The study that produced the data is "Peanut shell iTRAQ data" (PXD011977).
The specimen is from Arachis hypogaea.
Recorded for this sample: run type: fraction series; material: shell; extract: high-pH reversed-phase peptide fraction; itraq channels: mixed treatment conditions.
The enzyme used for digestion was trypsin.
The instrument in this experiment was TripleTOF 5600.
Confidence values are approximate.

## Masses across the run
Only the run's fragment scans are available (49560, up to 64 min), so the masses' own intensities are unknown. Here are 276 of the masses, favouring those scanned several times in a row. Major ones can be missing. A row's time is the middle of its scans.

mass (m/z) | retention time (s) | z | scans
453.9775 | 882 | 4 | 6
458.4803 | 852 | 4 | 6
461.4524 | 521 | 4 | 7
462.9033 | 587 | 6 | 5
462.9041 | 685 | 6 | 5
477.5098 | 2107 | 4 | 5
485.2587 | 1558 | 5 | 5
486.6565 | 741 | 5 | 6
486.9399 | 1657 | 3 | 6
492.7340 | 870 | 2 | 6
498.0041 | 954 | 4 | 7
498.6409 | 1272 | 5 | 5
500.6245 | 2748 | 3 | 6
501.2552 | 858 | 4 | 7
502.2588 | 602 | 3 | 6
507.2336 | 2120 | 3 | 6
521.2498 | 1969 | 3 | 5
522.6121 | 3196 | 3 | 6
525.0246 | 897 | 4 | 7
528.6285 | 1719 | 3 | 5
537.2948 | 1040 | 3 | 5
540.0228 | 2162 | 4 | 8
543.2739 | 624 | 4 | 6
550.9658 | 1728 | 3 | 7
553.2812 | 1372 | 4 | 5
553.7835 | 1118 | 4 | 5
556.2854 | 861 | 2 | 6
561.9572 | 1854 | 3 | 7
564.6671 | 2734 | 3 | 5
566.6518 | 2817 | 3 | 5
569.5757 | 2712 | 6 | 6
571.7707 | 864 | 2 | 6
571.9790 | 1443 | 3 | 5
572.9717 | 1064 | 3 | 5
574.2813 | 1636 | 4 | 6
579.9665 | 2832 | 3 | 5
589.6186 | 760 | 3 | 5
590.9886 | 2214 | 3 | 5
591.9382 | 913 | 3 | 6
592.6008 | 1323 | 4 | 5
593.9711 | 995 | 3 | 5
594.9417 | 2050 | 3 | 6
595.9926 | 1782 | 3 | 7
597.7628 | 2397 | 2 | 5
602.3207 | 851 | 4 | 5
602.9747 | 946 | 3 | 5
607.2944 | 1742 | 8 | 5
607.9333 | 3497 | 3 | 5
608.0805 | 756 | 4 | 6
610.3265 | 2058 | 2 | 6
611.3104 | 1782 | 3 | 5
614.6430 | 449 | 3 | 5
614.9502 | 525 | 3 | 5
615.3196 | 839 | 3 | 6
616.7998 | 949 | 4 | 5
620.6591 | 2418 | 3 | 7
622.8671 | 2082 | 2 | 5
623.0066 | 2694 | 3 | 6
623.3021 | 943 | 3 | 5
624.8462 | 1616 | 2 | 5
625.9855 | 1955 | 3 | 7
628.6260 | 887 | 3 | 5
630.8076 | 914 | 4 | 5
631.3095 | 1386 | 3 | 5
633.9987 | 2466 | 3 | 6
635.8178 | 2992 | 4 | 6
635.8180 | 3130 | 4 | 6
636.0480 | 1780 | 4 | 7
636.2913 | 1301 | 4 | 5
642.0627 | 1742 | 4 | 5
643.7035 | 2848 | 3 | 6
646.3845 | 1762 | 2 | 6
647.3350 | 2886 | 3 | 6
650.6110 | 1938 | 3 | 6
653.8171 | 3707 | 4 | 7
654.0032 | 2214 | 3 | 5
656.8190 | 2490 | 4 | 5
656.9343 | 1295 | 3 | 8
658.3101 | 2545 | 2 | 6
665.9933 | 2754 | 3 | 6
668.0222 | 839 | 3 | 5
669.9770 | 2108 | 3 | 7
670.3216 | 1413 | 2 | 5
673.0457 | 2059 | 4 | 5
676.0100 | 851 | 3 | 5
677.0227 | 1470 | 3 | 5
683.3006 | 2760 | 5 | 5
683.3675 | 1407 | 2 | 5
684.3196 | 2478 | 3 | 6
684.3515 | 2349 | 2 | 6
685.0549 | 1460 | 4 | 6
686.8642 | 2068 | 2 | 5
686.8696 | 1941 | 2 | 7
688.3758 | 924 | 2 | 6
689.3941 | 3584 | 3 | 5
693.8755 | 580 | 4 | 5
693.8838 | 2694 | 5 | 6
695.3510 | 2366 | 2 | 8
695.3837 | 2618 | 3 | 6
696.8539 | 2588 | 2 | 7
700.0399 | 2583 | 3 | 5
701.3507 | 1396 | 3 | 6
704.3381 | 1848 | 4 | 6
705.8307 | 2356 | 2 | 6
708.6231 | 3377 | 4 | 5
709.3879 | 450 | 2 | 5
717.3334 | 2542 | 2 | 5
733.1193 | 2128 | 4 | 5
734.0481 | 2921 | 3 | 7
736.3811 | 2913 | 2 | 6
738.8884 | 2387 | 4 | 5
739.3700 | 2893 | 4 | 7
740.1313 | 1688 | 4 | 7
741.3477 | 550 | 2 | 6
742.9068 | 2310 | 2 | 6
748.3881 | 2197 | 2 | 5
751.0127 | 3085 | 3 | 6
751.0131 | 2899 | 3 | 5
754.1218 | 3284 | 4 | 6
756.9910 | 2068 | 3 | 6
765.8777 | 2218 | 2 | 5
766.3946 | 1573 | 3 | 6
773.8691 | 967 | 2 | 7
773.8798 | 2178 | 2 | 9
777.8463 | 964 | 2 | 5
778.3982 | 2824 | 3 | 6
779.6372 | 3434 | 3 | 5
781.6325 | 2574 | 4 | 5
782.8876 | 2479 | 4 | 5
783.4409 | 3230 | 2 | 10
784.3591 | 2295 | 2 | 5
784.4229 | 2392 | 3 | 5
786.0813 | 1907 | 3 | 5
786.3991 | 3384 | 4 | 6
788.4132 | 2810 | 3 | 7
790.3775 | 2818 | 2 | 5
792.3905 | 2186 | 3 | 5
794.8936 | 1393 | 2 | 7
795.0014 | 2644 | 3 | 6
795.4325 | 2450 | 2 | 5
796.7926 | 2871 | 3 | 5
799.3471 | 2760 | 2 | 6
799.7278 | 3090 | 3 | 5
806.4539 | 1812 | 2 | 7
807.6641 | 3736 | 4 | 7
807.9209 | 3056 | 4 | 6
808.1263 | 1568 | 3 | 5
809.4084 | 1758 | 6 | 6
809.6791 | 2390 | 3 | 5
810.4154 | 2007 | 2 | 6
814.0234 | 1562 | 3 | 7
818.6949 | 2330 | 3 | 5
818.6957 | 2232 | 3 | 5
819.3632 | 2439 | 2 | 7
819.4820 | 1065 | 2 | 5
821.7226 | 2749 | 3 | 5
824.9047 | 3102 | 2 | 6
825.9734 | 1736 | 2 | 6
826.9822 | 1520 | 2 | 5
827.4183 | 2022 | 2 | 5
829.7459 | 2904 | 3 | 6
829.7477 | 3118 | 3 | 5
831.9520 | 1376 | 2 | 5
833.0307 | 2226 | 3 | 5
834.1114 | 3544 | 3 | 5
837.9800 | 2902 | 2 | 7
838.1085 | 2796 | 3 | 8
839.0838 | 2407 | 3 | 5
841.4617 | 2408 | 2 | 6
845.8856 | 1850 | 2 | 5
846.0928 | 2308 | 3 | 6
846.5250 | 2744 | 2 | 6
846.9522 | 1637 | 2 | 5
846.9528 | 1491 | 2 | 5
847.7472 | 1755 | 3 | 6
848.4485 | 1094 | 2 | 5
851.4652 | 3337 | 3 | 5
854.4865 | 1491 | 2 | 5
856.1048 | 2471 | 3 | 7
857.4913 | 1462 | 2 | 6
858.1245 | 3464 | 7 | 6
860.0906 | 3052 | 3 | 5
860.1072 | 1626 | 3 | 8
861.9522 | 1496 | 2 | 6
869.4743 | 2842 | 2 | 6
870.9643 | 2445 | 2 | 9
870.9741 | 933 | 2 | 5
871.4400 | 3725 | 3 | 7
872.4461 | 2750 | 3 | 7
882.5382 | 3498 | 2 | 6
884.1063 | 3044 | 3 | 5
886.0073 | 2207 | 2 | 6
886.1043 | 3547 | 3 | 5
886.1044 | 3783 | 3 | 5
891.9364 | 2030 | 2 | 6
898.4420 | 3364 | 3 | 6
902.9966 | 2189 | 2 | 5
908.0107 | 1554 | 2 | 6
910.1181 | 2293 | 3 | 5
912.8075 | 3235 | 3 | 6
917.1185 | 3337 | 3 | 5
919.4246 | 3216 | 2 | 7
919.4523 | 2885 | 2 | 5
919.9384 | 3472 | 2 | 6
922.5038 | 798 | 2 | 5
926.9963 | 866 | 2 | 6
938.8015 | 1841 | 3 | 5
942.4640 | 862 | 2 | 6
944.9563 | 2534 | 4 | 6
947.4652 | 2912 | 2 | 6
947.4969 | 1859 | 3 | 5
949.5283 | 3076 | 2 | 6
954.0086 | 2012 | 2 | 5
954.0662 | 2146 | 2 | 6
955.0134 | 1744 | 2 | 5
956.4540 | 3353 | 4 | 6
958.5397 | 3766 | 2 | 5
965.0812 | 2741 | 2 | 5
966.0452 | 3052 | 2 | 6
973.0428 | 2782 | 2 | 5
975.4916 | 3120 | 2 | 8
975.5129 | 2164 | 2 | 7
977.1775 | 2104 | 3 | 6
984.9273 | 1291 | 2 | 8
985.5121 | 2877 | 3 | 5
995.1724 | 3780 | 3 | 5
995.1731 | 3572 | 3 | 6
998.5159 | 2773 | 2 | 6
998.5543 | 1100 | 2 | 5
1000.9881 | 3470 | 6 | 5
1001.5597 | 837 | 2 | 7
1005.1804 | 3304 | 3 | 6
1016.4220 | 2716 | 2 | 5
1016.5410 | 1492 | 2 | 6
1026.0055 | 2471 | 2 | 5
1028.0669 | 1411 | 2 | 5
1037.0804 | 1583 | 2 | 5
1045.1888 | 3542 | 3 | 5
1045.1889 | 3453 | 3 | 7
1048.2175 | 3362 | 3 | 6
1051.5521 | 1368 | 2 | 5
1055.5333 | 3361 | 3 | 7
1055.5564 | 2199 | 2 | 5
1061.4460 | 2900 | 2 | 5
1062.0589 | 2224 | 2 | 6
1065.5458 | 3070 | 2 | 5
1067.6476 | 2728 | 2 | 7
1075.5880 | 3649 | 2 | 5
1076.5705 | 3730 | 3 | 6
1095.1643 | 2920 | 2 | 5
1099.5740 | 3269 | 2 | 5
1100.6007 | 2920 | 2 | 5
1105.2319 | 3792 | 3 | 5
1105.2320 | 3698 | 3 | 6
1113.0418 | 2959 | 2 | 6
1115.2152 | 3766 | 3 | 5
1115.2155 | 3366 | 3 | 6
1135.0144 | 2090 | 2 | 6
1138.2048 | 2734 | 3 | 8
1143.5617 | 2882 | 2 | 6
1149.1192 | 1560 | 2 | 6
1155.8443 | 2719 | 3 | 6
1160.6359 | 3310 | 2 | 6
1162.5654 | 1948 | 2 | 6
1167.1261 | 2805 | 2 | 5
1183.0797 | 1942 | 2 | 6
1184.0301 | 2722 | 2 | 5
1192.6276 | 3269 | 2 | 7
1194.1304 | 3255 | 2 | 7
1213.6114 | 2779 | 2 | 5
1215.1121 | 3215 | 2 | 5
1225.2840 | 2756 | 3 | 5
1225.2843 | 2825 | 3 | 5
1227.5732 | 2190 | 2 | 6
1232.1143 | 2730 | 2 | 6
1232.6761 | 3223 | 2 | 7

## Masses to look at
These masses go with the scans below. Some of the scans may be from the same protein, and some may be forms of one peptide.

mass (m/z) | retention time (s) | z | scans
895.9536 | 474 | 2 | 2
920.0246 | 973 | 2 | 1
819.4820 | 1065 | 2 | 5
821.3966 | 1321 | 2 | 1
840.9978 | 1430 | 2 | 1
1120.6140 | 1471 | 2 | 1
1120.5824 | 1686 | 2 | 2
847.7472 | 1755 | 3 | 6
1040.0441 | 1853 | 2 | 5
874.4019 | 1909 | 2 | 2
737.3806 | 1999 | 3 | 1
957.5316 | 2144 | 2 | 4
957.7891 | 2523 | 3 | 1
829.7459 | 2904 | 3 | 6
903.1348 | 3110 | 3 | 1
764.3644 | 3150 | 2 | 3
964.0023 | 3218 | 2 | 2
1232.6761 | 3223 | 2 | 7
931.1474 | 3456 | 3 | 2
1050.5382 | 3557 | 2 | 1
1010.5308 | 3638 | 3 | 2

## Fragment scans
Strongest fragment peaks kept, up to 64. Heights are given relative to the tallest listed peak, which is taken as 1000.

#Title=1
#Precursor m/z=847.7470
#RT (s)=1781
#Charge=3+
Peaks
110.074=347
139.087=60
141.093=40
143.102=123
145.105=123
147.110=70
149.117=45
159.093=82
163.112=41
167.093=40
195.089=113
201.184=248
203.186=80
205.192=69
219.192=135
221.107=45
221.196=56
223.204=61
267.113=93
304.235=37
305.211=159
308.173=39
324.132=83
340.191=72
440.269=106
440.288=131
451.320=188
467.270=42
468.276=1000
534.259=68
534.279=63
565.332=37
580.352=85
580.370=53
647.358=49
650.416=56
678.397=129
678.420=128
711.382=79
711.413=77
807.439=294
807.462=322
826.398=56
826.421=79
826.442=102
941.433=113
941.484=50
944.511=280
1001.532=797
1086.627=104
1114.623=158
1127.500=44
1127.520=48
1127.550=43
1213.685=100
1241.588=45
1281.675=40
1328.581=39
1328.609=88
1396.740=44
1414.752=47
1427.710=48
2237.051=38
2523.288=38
Annotation: 110.074 imm(H); 159.093 imm(W); 167.093 internal HG-CO; 195.089 internal HG; 267.113 internal EH; 305.211 whole tag; 308.173 internal HGI; 324.132 internal EHG; 340.191 internal PIE; 440.288 a1; 451.320 y1; 468.276 b1; 534.259 internal PIEHG; 565.332 b2; 580.352 y2; 647.358 internal PIEHGI; 650.416 a3; 678.420 b3; 711.413 y3; 807.462 b4; 826.421 y4; 941.433 y5; 944.511 b5; 1001.532 b6; 1086.627 a7; 1114.623 b7; 1127.520 y6; 1213.685 b8; 1241.588 y7; 1328.609 y8; 1396.740 b10-H2O; 1414.752 b10; 1427.710 y9
Plausible peptides:
1) (itraq8)-YPIEHGIVSNWDDMEK(itraq8) (very strong)
From: Actin (Ahy_A10g048551, A0A445B5F8)

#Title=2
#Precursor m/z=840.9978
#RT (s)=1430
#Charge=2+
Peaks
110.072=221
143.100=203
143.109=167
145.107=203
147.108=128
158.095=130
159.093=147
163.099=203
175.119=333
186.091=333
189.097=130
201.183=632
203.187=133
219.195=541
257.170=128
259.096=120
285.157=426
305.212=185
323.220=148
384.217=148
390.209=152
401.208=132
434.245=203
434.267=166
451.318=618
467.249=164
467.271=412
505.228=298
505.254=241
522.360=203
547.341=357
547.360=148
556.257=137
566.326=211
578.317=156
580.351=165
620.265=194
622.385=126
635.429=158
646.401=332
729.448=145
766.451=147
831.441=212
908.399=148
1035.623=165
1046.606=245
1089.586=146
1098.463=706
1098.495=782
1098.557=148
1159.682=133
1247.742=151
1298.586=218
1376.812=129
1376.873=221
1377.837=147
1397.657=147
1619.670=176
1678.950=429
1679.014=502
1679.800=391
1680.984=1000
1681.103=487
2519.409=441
Annotation: 305.212 whole tag; 434.245 b1; 451.318 y1; 522.360 y2; 547.341 b2; 635.429 y3; 646.401 b3; 729.448 b4-H2O; 1035.623 y7; 1046.606 b7; 1159.682 b8; 1247.742 y9
Plausible peptides:
1) (itraq8)-ELVTGELIAK(itraq8) (very strong)
From: Photosystem I reaction center subunit III (Ahy_B04g069805, A0A444ZDN0)

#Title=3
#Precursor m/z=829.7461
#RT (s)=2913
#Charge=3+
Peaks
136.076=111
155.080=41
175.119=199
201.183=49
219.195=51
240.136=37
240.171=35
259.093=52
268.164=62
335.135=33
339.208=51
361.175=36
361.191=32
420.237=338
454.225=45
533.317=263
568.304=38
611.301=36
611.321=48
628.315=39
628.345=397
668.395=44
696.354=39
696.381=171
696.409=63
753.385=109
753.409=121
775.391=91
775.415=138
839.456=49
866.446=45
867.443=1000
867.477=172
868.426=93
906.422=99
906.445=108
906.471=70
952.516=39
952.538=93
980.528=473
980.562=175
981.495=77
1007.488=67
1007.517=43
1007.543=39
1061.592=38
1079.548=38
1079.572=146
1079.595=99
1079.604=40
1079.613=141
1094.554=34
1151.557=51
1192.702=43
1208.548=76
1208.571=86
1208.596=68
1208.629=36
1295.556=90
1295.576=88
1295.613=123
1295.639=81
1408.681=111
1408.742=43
Annotation: 136.076 imm(Y); 155.080 internal PG; 175.119 y1; 268.164 internal PGI; 335.135 internal YGN; 361.175 y3; 420.237 b1; 454.225 internal PGIAD; 533.317 b2; 611.321 y6-NH3; 628.345 y6; 668.395 a3; 696.354 y14-NH3++; 696.381 b3; 753.409 b4; 775.415 y7; 839.456 a5; 867.443 b5; 906.445 y8; 952.538 a6; 980.528 b6; 1007.488 y9; 1061.592 b7-H2O; 1079.604 b7; 1094.554 y10; 1151.557 y11; 1192.702 b8; 1208.571 y12; 1295.613 y13; 1408.681 y14
Plausible peptides:
1) (itraq8)-DLYGNIVLSGGSTMFPGIADR (very strong)
From: Actin (Ahy_A10g048551, A0A445B5F8)

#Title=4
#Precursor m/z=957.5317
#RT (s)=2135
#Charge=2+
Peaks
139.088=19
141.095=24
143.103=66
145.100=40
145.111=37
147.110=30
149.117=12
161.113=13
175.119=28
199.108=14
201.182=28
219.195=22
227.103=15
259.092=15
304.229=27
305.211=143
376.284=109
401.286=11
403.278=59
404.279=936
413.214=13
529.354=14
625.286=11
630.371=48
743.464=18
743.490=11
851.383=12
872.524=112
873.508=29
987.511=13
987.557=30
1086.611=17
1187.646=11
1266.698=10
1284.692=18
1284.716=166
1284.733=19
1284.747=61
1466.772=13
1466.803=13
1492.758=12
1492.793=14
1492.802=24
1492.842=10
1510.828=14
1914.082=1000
Annotation: 175.119 y1; 199.108 internal PT; 227.103 internal PE; 305.211 whole tag; 376.284 a1; 401.286 y3; 404.279 b1; 529.354 y4; 630.371 b3; 743.490 y6; 872.524 y7; 987.557 y8; 1086.611 y9; 1187.646 y10; 1266.698 y11-H2O; 1284.716 y11; 1492.802 y13-H2O; 1510.828 y13; 1914.082 parent
Plausible peptides:
1) (itraq8)-VPEPTVDETIQILR (very strong)
From: a variant or close relative of Clp R domain-containing protein (Ahy_A08g041178, A0A445C1V2)

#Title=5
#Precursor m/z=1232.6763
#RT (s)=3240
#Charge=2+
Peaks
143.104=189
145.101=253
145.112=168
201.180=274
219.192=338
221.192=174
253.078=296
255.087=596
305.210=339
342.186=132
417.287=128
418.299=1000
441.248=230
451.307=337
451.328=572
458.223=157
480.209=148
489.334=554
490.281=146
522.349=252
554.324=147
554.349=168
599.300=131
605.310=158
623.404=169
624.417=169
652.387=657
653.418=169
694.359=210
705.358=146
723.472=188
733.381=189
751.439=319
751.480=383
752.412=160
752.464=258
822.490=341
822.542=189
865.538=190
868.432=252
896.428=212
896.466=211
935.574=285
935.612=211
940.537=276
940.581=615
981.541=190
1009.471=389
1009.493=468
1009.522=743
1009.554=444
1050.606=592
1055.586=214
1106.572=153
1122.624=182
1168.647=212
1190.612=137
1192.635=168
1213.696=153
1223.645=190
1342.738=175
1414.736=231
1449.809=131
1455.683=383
Annotation: 305.210 whole tag; 418.299 b1; 451.328 y1; 489.334 b2; 522.349 y2; 623.404 y3; 624.417 a3; 652.387 b3; 723.472 a4; 751.480 b4; 752.464 y4; 822.490 b5; 865.538 y5; 935.574 b6; 1050.606 b7; 1122.624 y7; 1213.696 b8; 1223.645 parent-H2O++; 1342.738 b9; 1414.736 y9
Plausible peptides:
1) (itraq8)-LAYVALDYEQELETAK(itraq8) (very strong)
From: Actin (Ahy_A10g048551, A0A445B5F8)

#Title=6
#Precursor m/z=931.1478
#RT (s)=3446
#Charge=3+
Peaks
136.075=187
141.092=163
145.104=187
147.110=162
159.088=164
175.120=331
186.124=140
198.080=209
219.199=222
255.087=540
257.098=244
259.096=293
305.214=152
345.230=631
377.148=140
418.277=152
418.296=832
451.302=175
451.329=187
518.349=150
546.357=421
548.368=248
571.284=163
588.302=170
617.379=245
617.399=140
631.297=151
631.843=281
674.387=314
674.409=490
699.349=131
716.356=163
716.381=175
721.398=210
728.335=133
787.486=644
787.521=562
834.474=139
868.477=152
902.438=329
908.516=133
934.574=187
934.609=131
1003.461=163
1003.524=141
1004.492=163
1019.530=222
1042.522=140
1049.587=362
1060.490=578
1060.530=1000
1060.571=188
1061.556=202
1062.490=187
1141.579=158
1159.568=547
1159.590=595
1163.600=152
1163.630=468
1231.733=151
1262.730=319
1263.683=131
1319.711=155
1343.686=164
Annotation: 175.120 y1; 305.214 whole tag; 345.230 y3; 377.148 internal FDN; 418.296 b1; 518.349 a2; 546.357 b2; 571.284 y5-NH3; 588.302 y5; 617.399 b3; 674.409 b4; 699.349 y6-NH3; 716.381 y6; 787.486 b5; 902.438 y7; 934.574 b6; 1003.524 y8; 1042.522 y9-H2O; 1049.587 b7; 1060.530 y9; 1141.579 y10-H2O; 1159.590 y10; 1163.630 b8; 1262.730 b9; 1319.711 b10; 1343.686 y12
Plausible peptides:
1) (itraq8)-LQAGLFDNVGEALVGTWQQDGLR (very strong)
From: EF-hand domain-containing protein (Ahy_A09g041503, A0A445BD01)

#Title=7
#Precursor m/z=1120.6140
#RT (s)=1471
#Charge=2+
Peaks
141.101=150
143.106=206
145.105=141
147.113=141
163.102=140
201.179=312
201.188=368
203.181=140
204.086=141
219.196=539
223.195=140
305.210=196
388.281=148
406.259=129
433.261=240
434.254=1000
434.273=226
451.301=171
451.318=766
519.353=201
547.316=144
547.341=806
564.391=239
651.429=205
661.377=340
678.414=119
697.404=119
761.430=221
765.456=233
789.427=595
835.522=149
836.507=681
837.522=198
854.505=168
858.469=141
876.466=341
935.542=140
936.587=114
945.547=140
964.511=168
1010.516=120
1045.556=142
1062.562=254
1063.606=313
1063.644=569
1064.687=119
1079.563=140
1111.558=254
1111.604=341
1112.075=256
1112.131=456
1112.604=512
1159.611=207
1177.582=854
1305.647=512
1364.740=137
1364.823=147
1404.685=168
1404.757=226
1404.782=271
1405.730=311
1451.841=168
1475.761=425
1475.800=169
Annotation: 305.210 whole tag; 406.259 a1; 434.254 b1; 434.273 y1-NH3; 451.318 y1; 519.353 a2; 547.341 b2; 564.391 y2; 651.429 y3; 661.377 b3; 761.430 a4; 765.456 y4; 789.427 b4; 836.507 y5; 837.522 y5 13C; 858.469 b5-H2O; 876.466 b5; 935.542 y6; 1045.556 b7-NH3; 1062.562 b7; 1063.644 y7; 1111.604 parent-H2O++; 1112.131 parent-NH3++; 1159.611 b8-H2O; 1177.582 b8; 1305.647 b9; 1364.740 y10; 1404.757 b10; 1451.841 y11; 1475.761 b11
Plausible peptides:
1) (itraq8)-EINQSSVDQVANSLK(itraq8) (very strong)
From: Protein SIEVE ELEMENT OCCLUSION B (Ahy_B09g097957, A0A444XQB3)

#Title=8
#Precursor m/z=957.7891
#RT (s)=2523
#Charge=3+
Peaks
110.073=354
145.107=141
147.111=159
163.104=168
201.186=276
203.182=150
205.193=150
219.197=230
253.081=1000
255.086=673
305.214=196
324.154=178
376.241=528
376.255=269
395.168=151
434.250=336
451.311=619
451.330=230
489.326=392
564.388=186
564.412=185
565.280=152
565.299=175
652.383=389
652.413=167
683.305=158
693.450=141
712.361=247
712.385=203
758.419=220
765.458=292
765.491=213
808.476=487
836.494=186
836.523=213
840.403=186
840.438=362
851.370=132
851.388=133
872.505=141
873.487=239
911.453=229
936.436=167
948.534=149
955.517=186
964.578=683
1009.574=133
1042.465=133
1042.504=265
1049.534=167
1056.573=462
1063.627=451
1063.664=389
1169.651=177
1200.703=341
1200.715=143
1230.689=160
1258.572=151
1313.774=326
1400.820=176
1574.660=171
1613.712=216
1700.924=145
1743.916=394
Annotation: 305.214 whole tag; 434.250 b1; 451.311 y1; 564.412 y2; 565.299 b2; 693.450 y3; 712.361 b3; 808.476 y4; 840.438 b4; 911.453 b5; 955.517 y5; 1042.504 b6; 1056.573 y6; 1169.651 y7; 1258.572 b8; 1574.660 b11; 1613.712 b12-H2O
Plausible peptides:
1) (itraq8)-EMFQAMDTDNSGAITFDELK(itraq8) (very strong)
From: non-specific serine/threonine protein kinase (Ahy_A03g010110, A0A445DL71)

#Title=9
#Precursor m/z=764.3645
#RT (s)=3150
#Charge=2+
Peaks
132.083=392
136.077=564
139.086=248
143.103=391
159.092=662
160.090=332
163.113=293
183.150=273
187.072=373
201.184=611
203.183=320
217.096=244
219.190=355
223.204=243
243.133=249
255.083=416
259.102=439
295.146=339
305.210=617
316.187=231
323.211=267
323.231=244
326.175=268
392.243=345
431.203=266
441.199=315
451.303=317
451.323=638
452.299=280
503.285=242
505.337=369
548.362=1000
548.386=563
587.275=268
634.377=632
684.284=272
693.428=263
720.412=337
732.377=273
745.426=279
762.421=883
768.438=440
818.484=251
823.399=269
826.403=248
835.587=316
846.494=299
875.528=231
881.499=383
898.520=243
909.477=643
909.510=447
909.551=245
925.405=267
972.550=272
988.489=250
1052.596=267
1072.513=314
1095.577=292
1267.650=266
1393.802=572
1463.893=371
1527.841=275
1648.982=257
Annotation: 159.092 imm(W); 243.133 y2-H2O; 305.210 whole tag; 392.243 b1; 505.337 b2; 634.377 b3; 745.426 b4-NH3; 762.421 b4; 881.499 a5; 909.510 b5; 1095.577 b6; 1267.650 b8
Plausible peptides:
1) (itraq8)-SLEQFWDGEI (very strong)
From: NADP-dependent oxidoreductase domain-containing protein (Ahy_B02g060777, A0A445AJA8)

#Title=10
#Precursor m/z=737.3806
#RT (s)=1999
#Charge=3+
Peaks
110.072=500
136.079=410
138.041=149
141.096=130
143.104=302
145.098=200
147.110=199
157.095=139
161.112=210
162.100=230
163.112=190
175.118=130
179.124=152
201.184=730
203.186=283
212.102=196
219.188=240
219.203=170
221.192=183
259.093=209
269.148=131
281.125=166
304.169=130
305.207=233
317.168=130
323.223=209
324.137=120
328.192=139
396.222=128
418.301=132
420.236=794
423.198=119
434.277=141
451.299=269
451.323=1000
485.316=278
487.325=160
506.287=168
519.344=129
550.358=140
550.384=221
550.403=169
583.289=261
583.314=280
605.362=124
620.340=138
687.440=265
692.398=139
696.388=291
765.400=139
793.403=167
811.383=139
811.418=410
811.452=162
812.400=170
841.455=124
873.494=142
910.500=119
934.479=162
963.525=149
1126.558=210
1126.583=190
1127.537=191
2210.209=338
Annotation: 110.072 imm(H); 175.118 y1; 305.207 whole tag; 328.192 y3-NH3; 418.301 b1; 620.340 b8++; 692.398 b10++; 1127.537 y11
Plausible peptides:
1) (itraq8)-LNRNHSGRSGSHSGNIGR (moderate)

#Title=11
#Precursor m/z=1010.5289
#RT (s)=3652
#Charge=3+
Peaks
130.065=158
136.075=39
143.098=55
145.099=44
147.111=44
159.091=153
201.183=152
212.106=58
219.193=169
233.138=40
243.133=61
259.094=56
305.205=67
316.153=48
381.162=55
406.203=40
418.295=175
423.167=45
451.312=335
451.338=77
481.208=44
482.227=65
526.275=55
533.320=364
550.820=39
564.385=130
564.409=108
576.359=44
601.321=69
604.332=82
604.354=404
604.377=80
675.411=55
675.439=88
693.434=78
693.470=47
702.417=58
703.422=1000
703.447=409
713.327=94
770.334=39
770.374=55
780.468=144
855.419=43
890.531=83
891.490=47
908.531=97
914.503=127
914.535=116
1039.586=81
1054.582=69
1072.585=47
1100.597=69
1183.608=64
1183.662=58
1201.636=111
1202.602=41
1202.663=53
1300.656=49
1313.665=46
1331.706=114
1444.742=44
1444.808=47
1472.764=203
Annotation: 136.075 imm(Y); 159.091 imm(W); 243.133 internal IE; 316.153 internal TVD; 418.295 b1; 423.167 internal YMQ; 451.312 y1; 533.320 b2; 564.409 y2; 576.359 a3; 604.354 b3; 675.439 y3-H2O; 693.434 y3; 703.422 b4; 713.327 internal PNWTVD; 780.468 y4; 890.531 y5-H2O; 891.490 y5-NH3; 908.531 y5; 914.535 b6; 1039.586 y6; 1100.597 b7; 1183.662 b8-H2O; 1201.636 b8; 1202.663 y7; 1313.665 y8-H2O; 1331.706 y8; 1444.742 y9; 1472.764 b11
Plausible peptides:
1) (itraq8)-IDAVPNWTVDGIIEYMQSEIK(itraq8) (very strong)
From: Serine/threonine-protein kinase BSK1-like TPR repeats domain-containing protein (Ahy_A06g027528, A0A445CNZ8)

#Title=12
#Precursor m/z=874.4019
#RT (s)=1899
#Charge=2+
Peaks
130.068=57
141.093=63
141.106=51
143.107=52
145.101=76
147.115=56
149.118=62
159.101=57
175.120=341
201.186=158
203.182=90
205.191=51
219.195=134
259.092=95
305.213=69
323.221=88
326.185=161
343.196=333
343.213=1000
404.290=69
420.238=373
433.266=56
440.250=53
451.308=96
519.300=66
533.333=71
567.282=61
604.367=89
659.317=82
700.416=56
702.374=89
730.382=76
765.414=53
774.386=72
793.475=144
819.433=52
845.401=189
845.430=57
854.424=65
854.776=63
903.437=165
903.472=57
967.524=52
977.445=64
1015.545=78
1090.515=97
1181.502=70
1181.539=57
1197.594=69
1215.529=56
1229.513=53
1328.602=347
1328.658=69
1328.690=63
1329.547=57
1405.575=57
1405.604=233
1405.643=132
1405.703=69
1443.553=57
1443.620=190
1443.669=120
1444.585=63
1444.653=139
Annotation: 175.120 y1; 305.213 whole tag; 326.185 y3-NH3; 343.213 y3; 420.238 b1; 659.317 y6; 702.374 a3; 730.382 b3; 845.401 b4; 903.437 y8; 1181.539 y10; 1328.602 y11; 1405.643 b9
Plausible peptides:
1) (itraq8)-DFYDMLSNDPAR (very strong)
From: Protein pelota homolog (DS421_19g656430, A0A6B9VAX2)

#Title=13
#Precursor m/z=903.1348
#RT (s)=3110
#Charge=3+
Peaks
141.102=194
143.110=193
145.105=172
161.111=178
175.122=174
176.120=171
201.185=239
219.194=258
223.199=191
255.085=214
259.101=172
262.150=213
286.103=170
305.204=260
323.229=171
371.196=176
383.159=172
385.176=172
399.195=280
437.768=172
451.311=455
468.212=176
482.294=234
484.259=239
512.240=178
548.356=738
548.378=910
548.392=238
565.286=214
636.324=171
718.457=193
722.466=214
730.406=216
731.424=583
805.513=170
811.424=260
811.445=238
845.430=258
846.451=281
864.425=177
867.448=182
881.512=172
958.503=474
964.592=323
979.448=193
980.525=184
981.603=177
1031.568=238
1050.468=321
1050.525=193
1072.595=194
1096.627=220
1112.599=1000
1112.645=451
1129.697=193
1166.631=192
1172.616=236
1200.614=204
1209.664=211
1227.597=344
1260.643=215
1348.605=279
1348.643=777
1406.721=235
Annotation: 305.204 whole tag; 451.311 y1; 548.378 y2; 565.286 b2; 636.324 b3; 718.457 y4; 864.425 b6; 881.512 y5; 979.448 b7; 1050.468 b8; 1096.627 y7; 1209.664 y8; 1348.643 b11
Plausible peptides:
1) (itraq8)-MEAGGNDALNAFLSQYGIPK(itraq8) selected as M+3 (strong)
From: Arf-GAP domain-containing protein (Ahy_B06g081989, A0A444YMM3)

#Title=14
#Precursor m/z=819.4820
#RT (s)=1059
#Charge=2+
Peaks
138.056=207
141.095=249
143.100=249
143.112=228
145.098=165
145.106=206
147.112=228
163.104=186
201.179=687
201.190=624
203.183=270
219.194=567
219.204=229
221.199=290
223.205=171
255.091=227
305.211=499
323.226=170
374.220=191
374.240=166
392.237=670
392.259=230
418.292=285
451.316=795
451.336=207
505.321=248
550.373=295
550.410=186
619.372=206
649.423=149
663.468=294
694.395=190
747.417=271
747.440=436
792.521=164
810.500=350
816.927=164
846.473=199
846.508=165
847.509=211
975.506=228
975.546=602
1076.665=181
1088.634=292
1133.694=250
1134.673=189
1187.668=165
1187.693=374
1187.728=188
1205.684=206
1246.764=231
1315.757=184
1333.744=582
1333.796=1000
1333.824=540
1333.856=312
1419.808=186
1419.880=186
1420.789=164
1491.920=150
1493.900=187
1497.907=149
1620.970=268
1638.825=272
Annotation: 305.211 whole tag; 392.237 b1; 451.316 y1; 505.321 b2; 550.373 y2; 619.372 b4; 663.468 y3; 747.440 b5; 792.521 y4; 810.500 parent-H2O++; 846.508 b6; 975.546 b7; 1076.665 y7; 1088.634 b8; 1133.694 y8; 1187.693 b9; 1246.764 y9
Plausible peptides:
1) (itraq8)-SLGGQVELVK(itraq8) (very strong)
From: Divinyl chlorophyllide a 8-vinyl-reductase, chloroplastic (Ahy_A10g047590, A0A445B319)

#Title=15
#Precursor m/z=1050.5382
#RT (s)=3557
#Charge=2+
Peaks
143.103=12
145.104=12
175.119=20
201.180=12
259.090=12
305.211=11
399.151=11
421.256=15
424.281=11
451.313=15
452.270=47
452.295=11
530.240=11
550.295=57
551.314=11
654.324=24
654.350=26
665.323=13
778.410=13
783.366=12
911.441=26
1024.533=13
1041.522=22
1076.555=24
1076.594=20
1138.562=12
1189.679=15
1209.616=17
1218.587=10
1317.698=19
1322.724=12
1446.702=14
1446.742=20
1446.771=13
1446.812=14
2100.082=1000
Annotation: 175.119 y1; 305.211 whole tag; 421.256 y3; 424.281 a1; 452.270 b1; 550.295 y4; 654.350 b3; 665.323 y5; 778.410 y6; 783.366 b4; 911.441 b5; 1024.533 b6; 1041.522 parent-H2O++; 1076.555 y9; 1138.562 b7; 1189.679 y10; 1209.616 b8; 1317.698 y11; 1322.724 b9; 1446.771 y12; 2100.082 parent
Plausible peptides:
1) (itraq8)-FSDEQINAILDEVFR (very strong)
From: EF-hand domain-containing protein (Ahy_B02g059439, A0A445AGT6)

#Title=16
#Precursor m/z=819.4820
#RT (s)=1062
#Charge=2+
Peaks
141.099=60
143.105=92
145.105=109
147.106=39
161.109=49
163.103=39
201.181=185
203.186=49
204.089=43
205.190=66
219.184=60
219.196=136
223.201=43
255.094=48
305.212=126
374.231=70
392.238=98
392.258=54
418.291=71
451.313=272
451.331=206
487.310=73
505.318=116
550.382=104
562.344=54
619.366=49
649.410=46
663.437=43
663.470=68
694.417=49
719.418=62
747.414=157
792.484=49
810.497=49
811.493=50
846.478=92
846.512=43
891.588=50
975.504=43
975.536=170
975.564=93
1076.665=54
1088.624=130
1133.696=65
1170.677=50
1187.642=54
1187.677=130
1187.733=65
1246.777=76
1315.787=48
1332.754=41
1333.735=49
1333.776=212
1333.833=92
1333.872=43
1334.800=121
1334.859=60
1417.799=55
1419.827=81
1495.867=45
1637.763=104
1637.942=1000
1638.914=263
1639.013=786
The same precursor as scan 14 and at about the same time. Recurring here: scan 14's b8, b9, y1, y2, y3, y7, y8 and y9.
Annotation: 305.212 whole tag; 392.238 b1; 451.313 y1; 487.310 b2-H2O; 505.318 b2; 550.382 y2; 562.344 b3; 619.366 b4; 663.470 y3; 747.414 b5; 792.484 y4; 810.497 parent-H2O++; 846.512 b6; 891.588 y5; 975.536 b7; 1076.665 y7; 1088.624 b8; 1133.696 y8; 1170.677 b9-NH3; 1187.677 b9; 1246.777 y9
Plausible peptides:
1) (itraq8)-SLGGQVELVK(itraq8) (very strong)
From: Divinyl chlorophyllide a 8-vinyl-reductase, chloroplastic (Ahy_A10g047590, A0A445B319)

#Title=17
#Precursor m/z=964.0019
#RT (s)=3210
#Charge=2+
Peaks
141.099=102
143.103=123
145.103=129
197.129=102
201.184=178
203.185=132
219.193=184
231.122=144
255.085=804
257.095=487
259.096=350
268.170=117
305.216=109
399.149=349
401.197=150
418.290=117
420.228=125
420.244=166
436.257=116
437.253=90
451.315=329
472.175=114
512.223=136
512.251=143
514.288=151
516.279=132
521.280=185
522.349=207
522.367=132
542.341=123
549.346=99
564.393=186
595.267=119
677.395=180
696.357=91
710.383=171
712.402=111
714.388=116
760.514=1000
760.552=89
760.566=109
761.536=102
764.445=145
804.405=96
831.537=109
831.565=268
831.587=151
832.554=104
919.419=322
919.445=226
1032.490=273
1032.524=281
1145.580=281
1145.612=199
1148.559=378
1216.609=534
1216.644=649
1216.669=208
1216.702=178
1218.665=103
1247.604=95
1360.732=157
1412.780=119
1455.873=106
Annotation: none made
Plausible peptides: unidentified

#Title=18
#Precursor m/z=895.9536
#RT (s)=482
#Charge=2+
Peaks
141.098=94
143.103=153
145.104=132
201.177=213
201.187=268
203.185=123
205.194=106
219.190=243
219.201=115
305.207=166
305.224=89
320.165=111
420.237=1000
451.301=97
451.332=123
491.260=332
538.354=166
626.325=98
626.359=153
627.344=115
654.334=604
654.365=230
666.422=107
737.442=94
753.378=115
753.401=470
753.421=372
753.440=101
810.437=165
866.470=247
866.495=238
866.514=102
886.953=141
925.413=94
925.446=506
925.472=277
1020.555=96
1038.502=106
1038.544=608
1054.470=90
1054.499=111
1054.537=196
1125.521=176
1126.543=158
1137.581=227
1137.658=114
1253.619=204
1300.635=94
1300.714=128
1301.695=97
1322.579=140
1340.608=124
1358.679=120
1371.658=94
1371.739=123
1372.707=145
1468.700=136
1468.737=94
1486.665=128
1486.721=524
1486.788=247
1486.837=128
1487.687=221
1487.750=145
Annotation: 305.207 whole tag; 420.237 b1; 451.332 y1; 491.260 b2; 538.354 y2; 626.359 a3; 654.334 b3; 666.422 y3; 737.442 y4; 753.401 b4; 810.437 b5; 866.495 y5; 886.953 parent-H2O++; 925.446 b6; 1020.555 y7-H2O; 1038.544 y7; 1054.499 b7; 1125.521 b8; 1126.543 b8 13C; 1137.581 y8; 1253.619 b9; 1300.635 y9; 1322.579 b10-H2O; 1340.608 b10; 1371.739 y10
Plausible peptides:
1) (itraq8)-DAYVGDEAQSK(itraq8) (very strong)
From: Actin (Ahy_A10g048551, A0A445B5F8)

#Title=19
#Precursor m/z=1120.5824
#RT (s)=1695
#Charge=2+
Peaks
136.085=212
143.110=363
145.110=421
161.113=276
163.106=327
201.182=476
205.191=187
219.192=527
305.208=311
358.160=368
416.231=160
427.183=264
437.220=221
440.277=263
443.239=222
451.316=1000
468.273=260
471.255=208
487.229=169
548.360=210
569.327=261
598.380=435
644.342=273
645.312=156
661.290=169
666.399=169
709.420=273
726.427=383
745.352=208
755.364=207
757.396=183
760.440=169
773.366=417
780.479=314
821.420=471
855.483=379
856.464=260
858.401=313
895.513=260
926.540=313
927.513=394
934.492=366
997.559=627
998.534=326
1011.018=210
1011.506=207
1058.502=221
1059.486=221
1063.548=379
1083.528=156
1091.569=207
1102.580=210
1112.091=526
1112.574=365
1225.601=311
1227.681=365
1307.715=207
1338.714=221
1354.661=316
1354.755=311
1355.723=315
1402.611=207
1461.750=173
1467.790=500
Annotation: 305.208 whole tag; 358.160 b3; 451.316 y1; 471.255 b4; 598.380 y2; 645.312 b6; 709.420 y3-NH3; 726.427 y3; 755.364 b7-H2O; 773.366 b7; 855.483 y4; 926.540 y5; 997.559 y6; 1112.091 parent-NH3++; 1112.574 parent-NH3++ 13C; 1225.601 b11-H2O; 1354.755 y9; 1467.790 y10
Plausible peptides:
1) IEDLSSQLQTQAAEQFK(itraq8) (very strong)
From: NAC-A/B domain-containing protein (Ahy_A06g028770, A0A444YQD3)

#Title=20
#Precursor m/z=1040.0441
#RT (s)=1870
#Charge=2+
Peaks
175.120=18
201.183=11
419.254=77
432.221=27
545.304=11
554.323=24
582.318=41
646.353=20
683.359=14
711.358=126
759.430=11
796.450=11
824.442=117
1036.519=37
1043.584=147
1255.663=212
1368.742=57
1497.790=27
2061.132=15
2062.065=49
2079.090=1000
Annotation: 175.120 y1; 419.254 b1; 432.221 y4; 545.304 y5; 554.323 a2; 582.318 b2; 646.353 y6; 683.359 a3; 711.358 b3; 759.430 y7; 796.450 a4; 824.442 b4; 1036.519 b6; 1043.584 y10; 1255.663 y12; 1368.742 y13; 1497.790 y14; 2079.090 parent
Plausible peptides:
1) (itraq8)-NYELPDGQVITIGAER (very strong)
From: Actin (Ahy_A10g048551, A0A445B5F8)

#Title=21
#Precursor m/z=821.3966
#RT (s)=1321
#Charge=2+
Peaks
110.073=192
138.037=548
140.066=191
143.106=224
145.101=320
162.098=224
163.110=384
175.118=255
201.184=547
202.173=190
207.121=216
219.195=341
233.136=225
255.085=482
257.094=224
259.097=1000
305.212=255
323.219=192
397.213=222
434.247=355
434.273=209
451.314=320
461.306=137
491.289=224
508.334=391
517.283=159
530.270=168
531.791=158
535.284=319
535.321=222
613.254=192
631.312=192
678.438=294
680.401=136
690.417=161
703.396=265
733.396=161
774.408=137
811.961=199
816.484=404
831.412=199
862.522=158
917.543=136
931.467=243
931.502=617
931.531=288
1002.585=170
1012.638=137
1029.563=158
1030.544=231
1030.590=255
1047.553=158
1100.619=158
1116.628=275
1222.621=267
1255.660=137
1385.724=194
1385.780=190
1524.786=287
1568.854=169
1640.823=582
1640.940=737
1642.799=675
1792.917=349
Annotation: none made
Plausible peptides: unknown

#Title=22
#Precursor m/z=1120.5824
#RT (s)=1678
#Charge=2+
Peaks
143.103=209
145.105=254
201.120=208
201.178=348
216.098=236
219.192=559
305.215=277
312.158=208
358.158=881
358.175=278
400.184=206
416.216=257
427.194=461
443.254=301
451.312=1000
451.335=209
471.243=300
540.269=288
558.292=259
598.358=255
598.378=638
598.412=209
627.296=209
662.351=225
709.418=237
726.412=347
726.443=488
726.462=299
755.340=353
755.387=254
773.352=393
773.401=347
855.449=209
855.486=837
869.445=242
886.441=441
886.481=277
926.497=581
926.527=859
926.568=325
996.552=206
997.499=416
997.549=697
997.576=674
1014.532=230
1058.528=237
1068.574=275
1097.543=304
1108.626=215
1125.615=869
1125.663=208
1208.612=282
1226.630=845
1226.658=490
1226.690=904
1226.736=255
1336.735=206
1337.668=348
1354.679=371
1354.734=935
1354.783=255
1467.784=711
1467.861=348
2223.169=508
Same precursor as scan 19 and at about the same time. Recurring here: that scan's y1, y2, y3, y4, y5, y6, y9 and y10.
Annotation: 201.120 internal LS; 216.098 internal SQ; 305.215 whole tag; 358.158 b3; 358.175 internal QTQ; 400.184 internal QAAE; 416.216 internal LSSQ; 443.254 a4; 451.312 y1; 471.243 b4; 540.269 b5-H2O; 558.292 b5; 598.378 y2; 627.296 b6-H2O; 709.418 y3-NH3; 726.443 y3; 755.340 b7-H2O; 773.352 b7; 855.486 y4; 869.445 b8-NH3; 886.441 b8; 926.527 y5; 997.499 b9-NH3; 997.549 y6; 1014.532 b9; 1097.543 b10-H2O; 1108.626 y7-NH3; 1125.615 y7; 1208.612 y8-H2O; 1226.630 b11-NH3; 1226.658 y8; 1336.735 y9-H2O; 1337.668 y9-NH3; 1354.734 y9; 1467.784 y10
Plausible peptides:
1) IEDLSSQLQTQAAEQFK(itraq8) (very strong)
From: NAC-A/B domain-containing protein (Ahy_A06g028770, A0A444YQD3)

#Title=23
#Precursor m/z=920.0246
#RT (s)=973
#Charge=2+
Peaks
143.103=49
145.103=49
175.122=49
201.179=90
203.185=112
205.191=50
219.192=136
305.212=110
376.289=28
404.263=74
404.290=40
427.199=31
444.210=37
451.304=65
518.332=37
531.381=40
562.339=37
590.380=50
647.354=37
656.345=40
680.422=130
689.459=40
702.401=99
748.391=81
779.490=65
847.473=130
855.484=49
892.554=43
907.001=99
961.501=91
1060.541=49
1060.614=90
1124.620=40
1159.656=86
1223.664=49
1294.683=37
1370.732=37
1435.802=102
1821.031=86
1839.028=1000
Annotation: 305.212 whole tag; 376.289 a1; 404.290 b1; 444.210 internal NETV; 451.304 y1; 518.332 b2; 562.339 y2-NH3; 647.354 b3; 680.422 y3; 748.391 b4; 779.490 y4; 847.473 b5; 961.501 b6; 1060.614 b7; 1159.656 b8; 1370.732 b10-H2O; 1435.802 y10
Plausible peptides:
1) (itraq8)-VNETVNVVTQK(itraq8) (very strong)
From: Arf-GAP domain-containing protein (Ahy_B06g081989, A0A444YMM3)

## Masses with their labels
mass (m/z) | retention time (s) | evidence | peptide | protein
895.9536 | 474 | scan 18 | (itraq8)-DAYVGDEAQSK(itraq8) | Actin (A0A445B5F8)
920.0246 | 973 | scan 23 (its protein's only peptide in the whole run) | (itraq8)-VNETVNVVTQK(itraq8) | Arf-GAP domain-containing protein (A0A444YMM3) (rests on one peptide)
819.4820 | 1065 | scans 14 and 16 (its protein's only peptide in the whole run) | (itraq8)-SLGGQVELVK(itraq8) | Divinyl chlorophyllide a 8-vinyl-reductase, chloroplastic (A0A445B319) (rests on one peptide)
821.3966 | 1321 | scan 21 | no label | -
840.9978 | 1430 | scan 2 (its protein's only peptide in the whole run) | (itraq8)-ELVTGELIAK(itraq8) | Photosystem I reaction center subunit III (A0A444ZDN0) (rests on one peptide)
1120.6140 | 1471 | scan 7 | (itraq8)-EINQSSVDQVANSLK(itraq8) | Protein SIEVE ELEMENT OCCLUSION B (A0A444XQB3)
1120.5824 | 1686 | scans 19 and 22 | IEDLSSQLQTQAAEQFK(itraq8) | NAC-A/B domain-containing protein (A0A444YQD3)
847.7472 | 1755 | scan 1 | (itraq8)-YPIEHGIVSNWDDMEK(itraq8) | Actin (A0A445B5F8)
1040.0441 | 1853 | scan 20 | (itraq8)-NYELPDGQVITIGAER | Actin (A0A445B5F8)
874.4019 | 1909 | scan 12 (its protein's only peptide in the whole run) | (itraq8)-DFYDMLSNDPAR | Protein pelota homolog (A0A6B9VAX2) (rests on one peptide)
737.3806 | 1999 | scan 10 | (itraq8)-LNRNHSGRSGSHSGNIGR (uncertain) | -
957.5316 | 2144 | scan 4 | (itraq8)-VPEPTVDETIQILR | a variant or close relative of Clp R domain-containing protein (A0A445C1V2)
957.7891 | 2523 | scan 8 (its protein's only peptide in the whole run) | (itraq8)-EMFQAMDTDNSGAITFDELK(itraq8) | non-specific serine/threonine protein kinase (A0A445DL71) (rests on one peptide)
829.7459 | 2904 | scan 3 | (itraq8)-DLYGNIVLSGGSTMFPGIADR | Actin (A0A445B5F8)
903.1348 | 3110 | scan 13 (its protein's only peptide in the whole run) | (itraq8)-MEAGGNDALNAFLSQYGIPK(itraq8) selected as M+3 | Arf-GAP domain-containing protein (A0A444YMM3) (rests on one peptide)
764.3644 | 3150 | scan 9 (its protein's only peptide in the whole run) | (itraq8)-SLEQFWDGEI | NADP-dependent oxidoreductase domain-containing protein (A0A445AJA8) (rests on one peptide)
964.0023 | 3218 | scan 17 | no label | -
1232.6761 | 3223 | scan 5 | (itraq8)-LAYVALDYEQELETAK(itraq8) | Actin (A0A445B5F8)
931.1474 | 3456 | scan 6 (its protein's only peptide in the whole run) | (itraq8)-LQAGLFDNVGEALVGTWQQDGLR | EF-hand domain-containing protein (A0A445BD01) (rests on one peptide)
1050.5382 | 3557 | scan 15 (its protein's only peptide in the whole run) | (itraq8)-FSDEQINAILDEVFR | EF-hand domain-containing protein (A0A445AGT6) (rests on one peptide)
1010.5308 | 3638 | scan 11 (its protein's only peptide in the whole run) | (itraq8)-IDAVPNWTVDGIIEYMQSEIK(itraq8) | Serine/threonine-protein kinase BSK1-like TPR repeats domain-containing protein (A0A445CNZ8) (rests on one peptide)

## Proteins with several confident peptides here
- Scans 1, 3, 5, 18 and 20: 5 peptides of Actin (Ahy_A10g048551, A0A445B5F8). These scans cover residues 53-63, 71-86, 218-233, 241-256 and 294-314 of its 783 residues.
- Scans 13 and 23: 2 peptides of Arf-GAP domain-containing protein (Ahy_B06g081989, A0A444YMM3). These scans cover residues 72-91 and 303-313 of its 590 residues.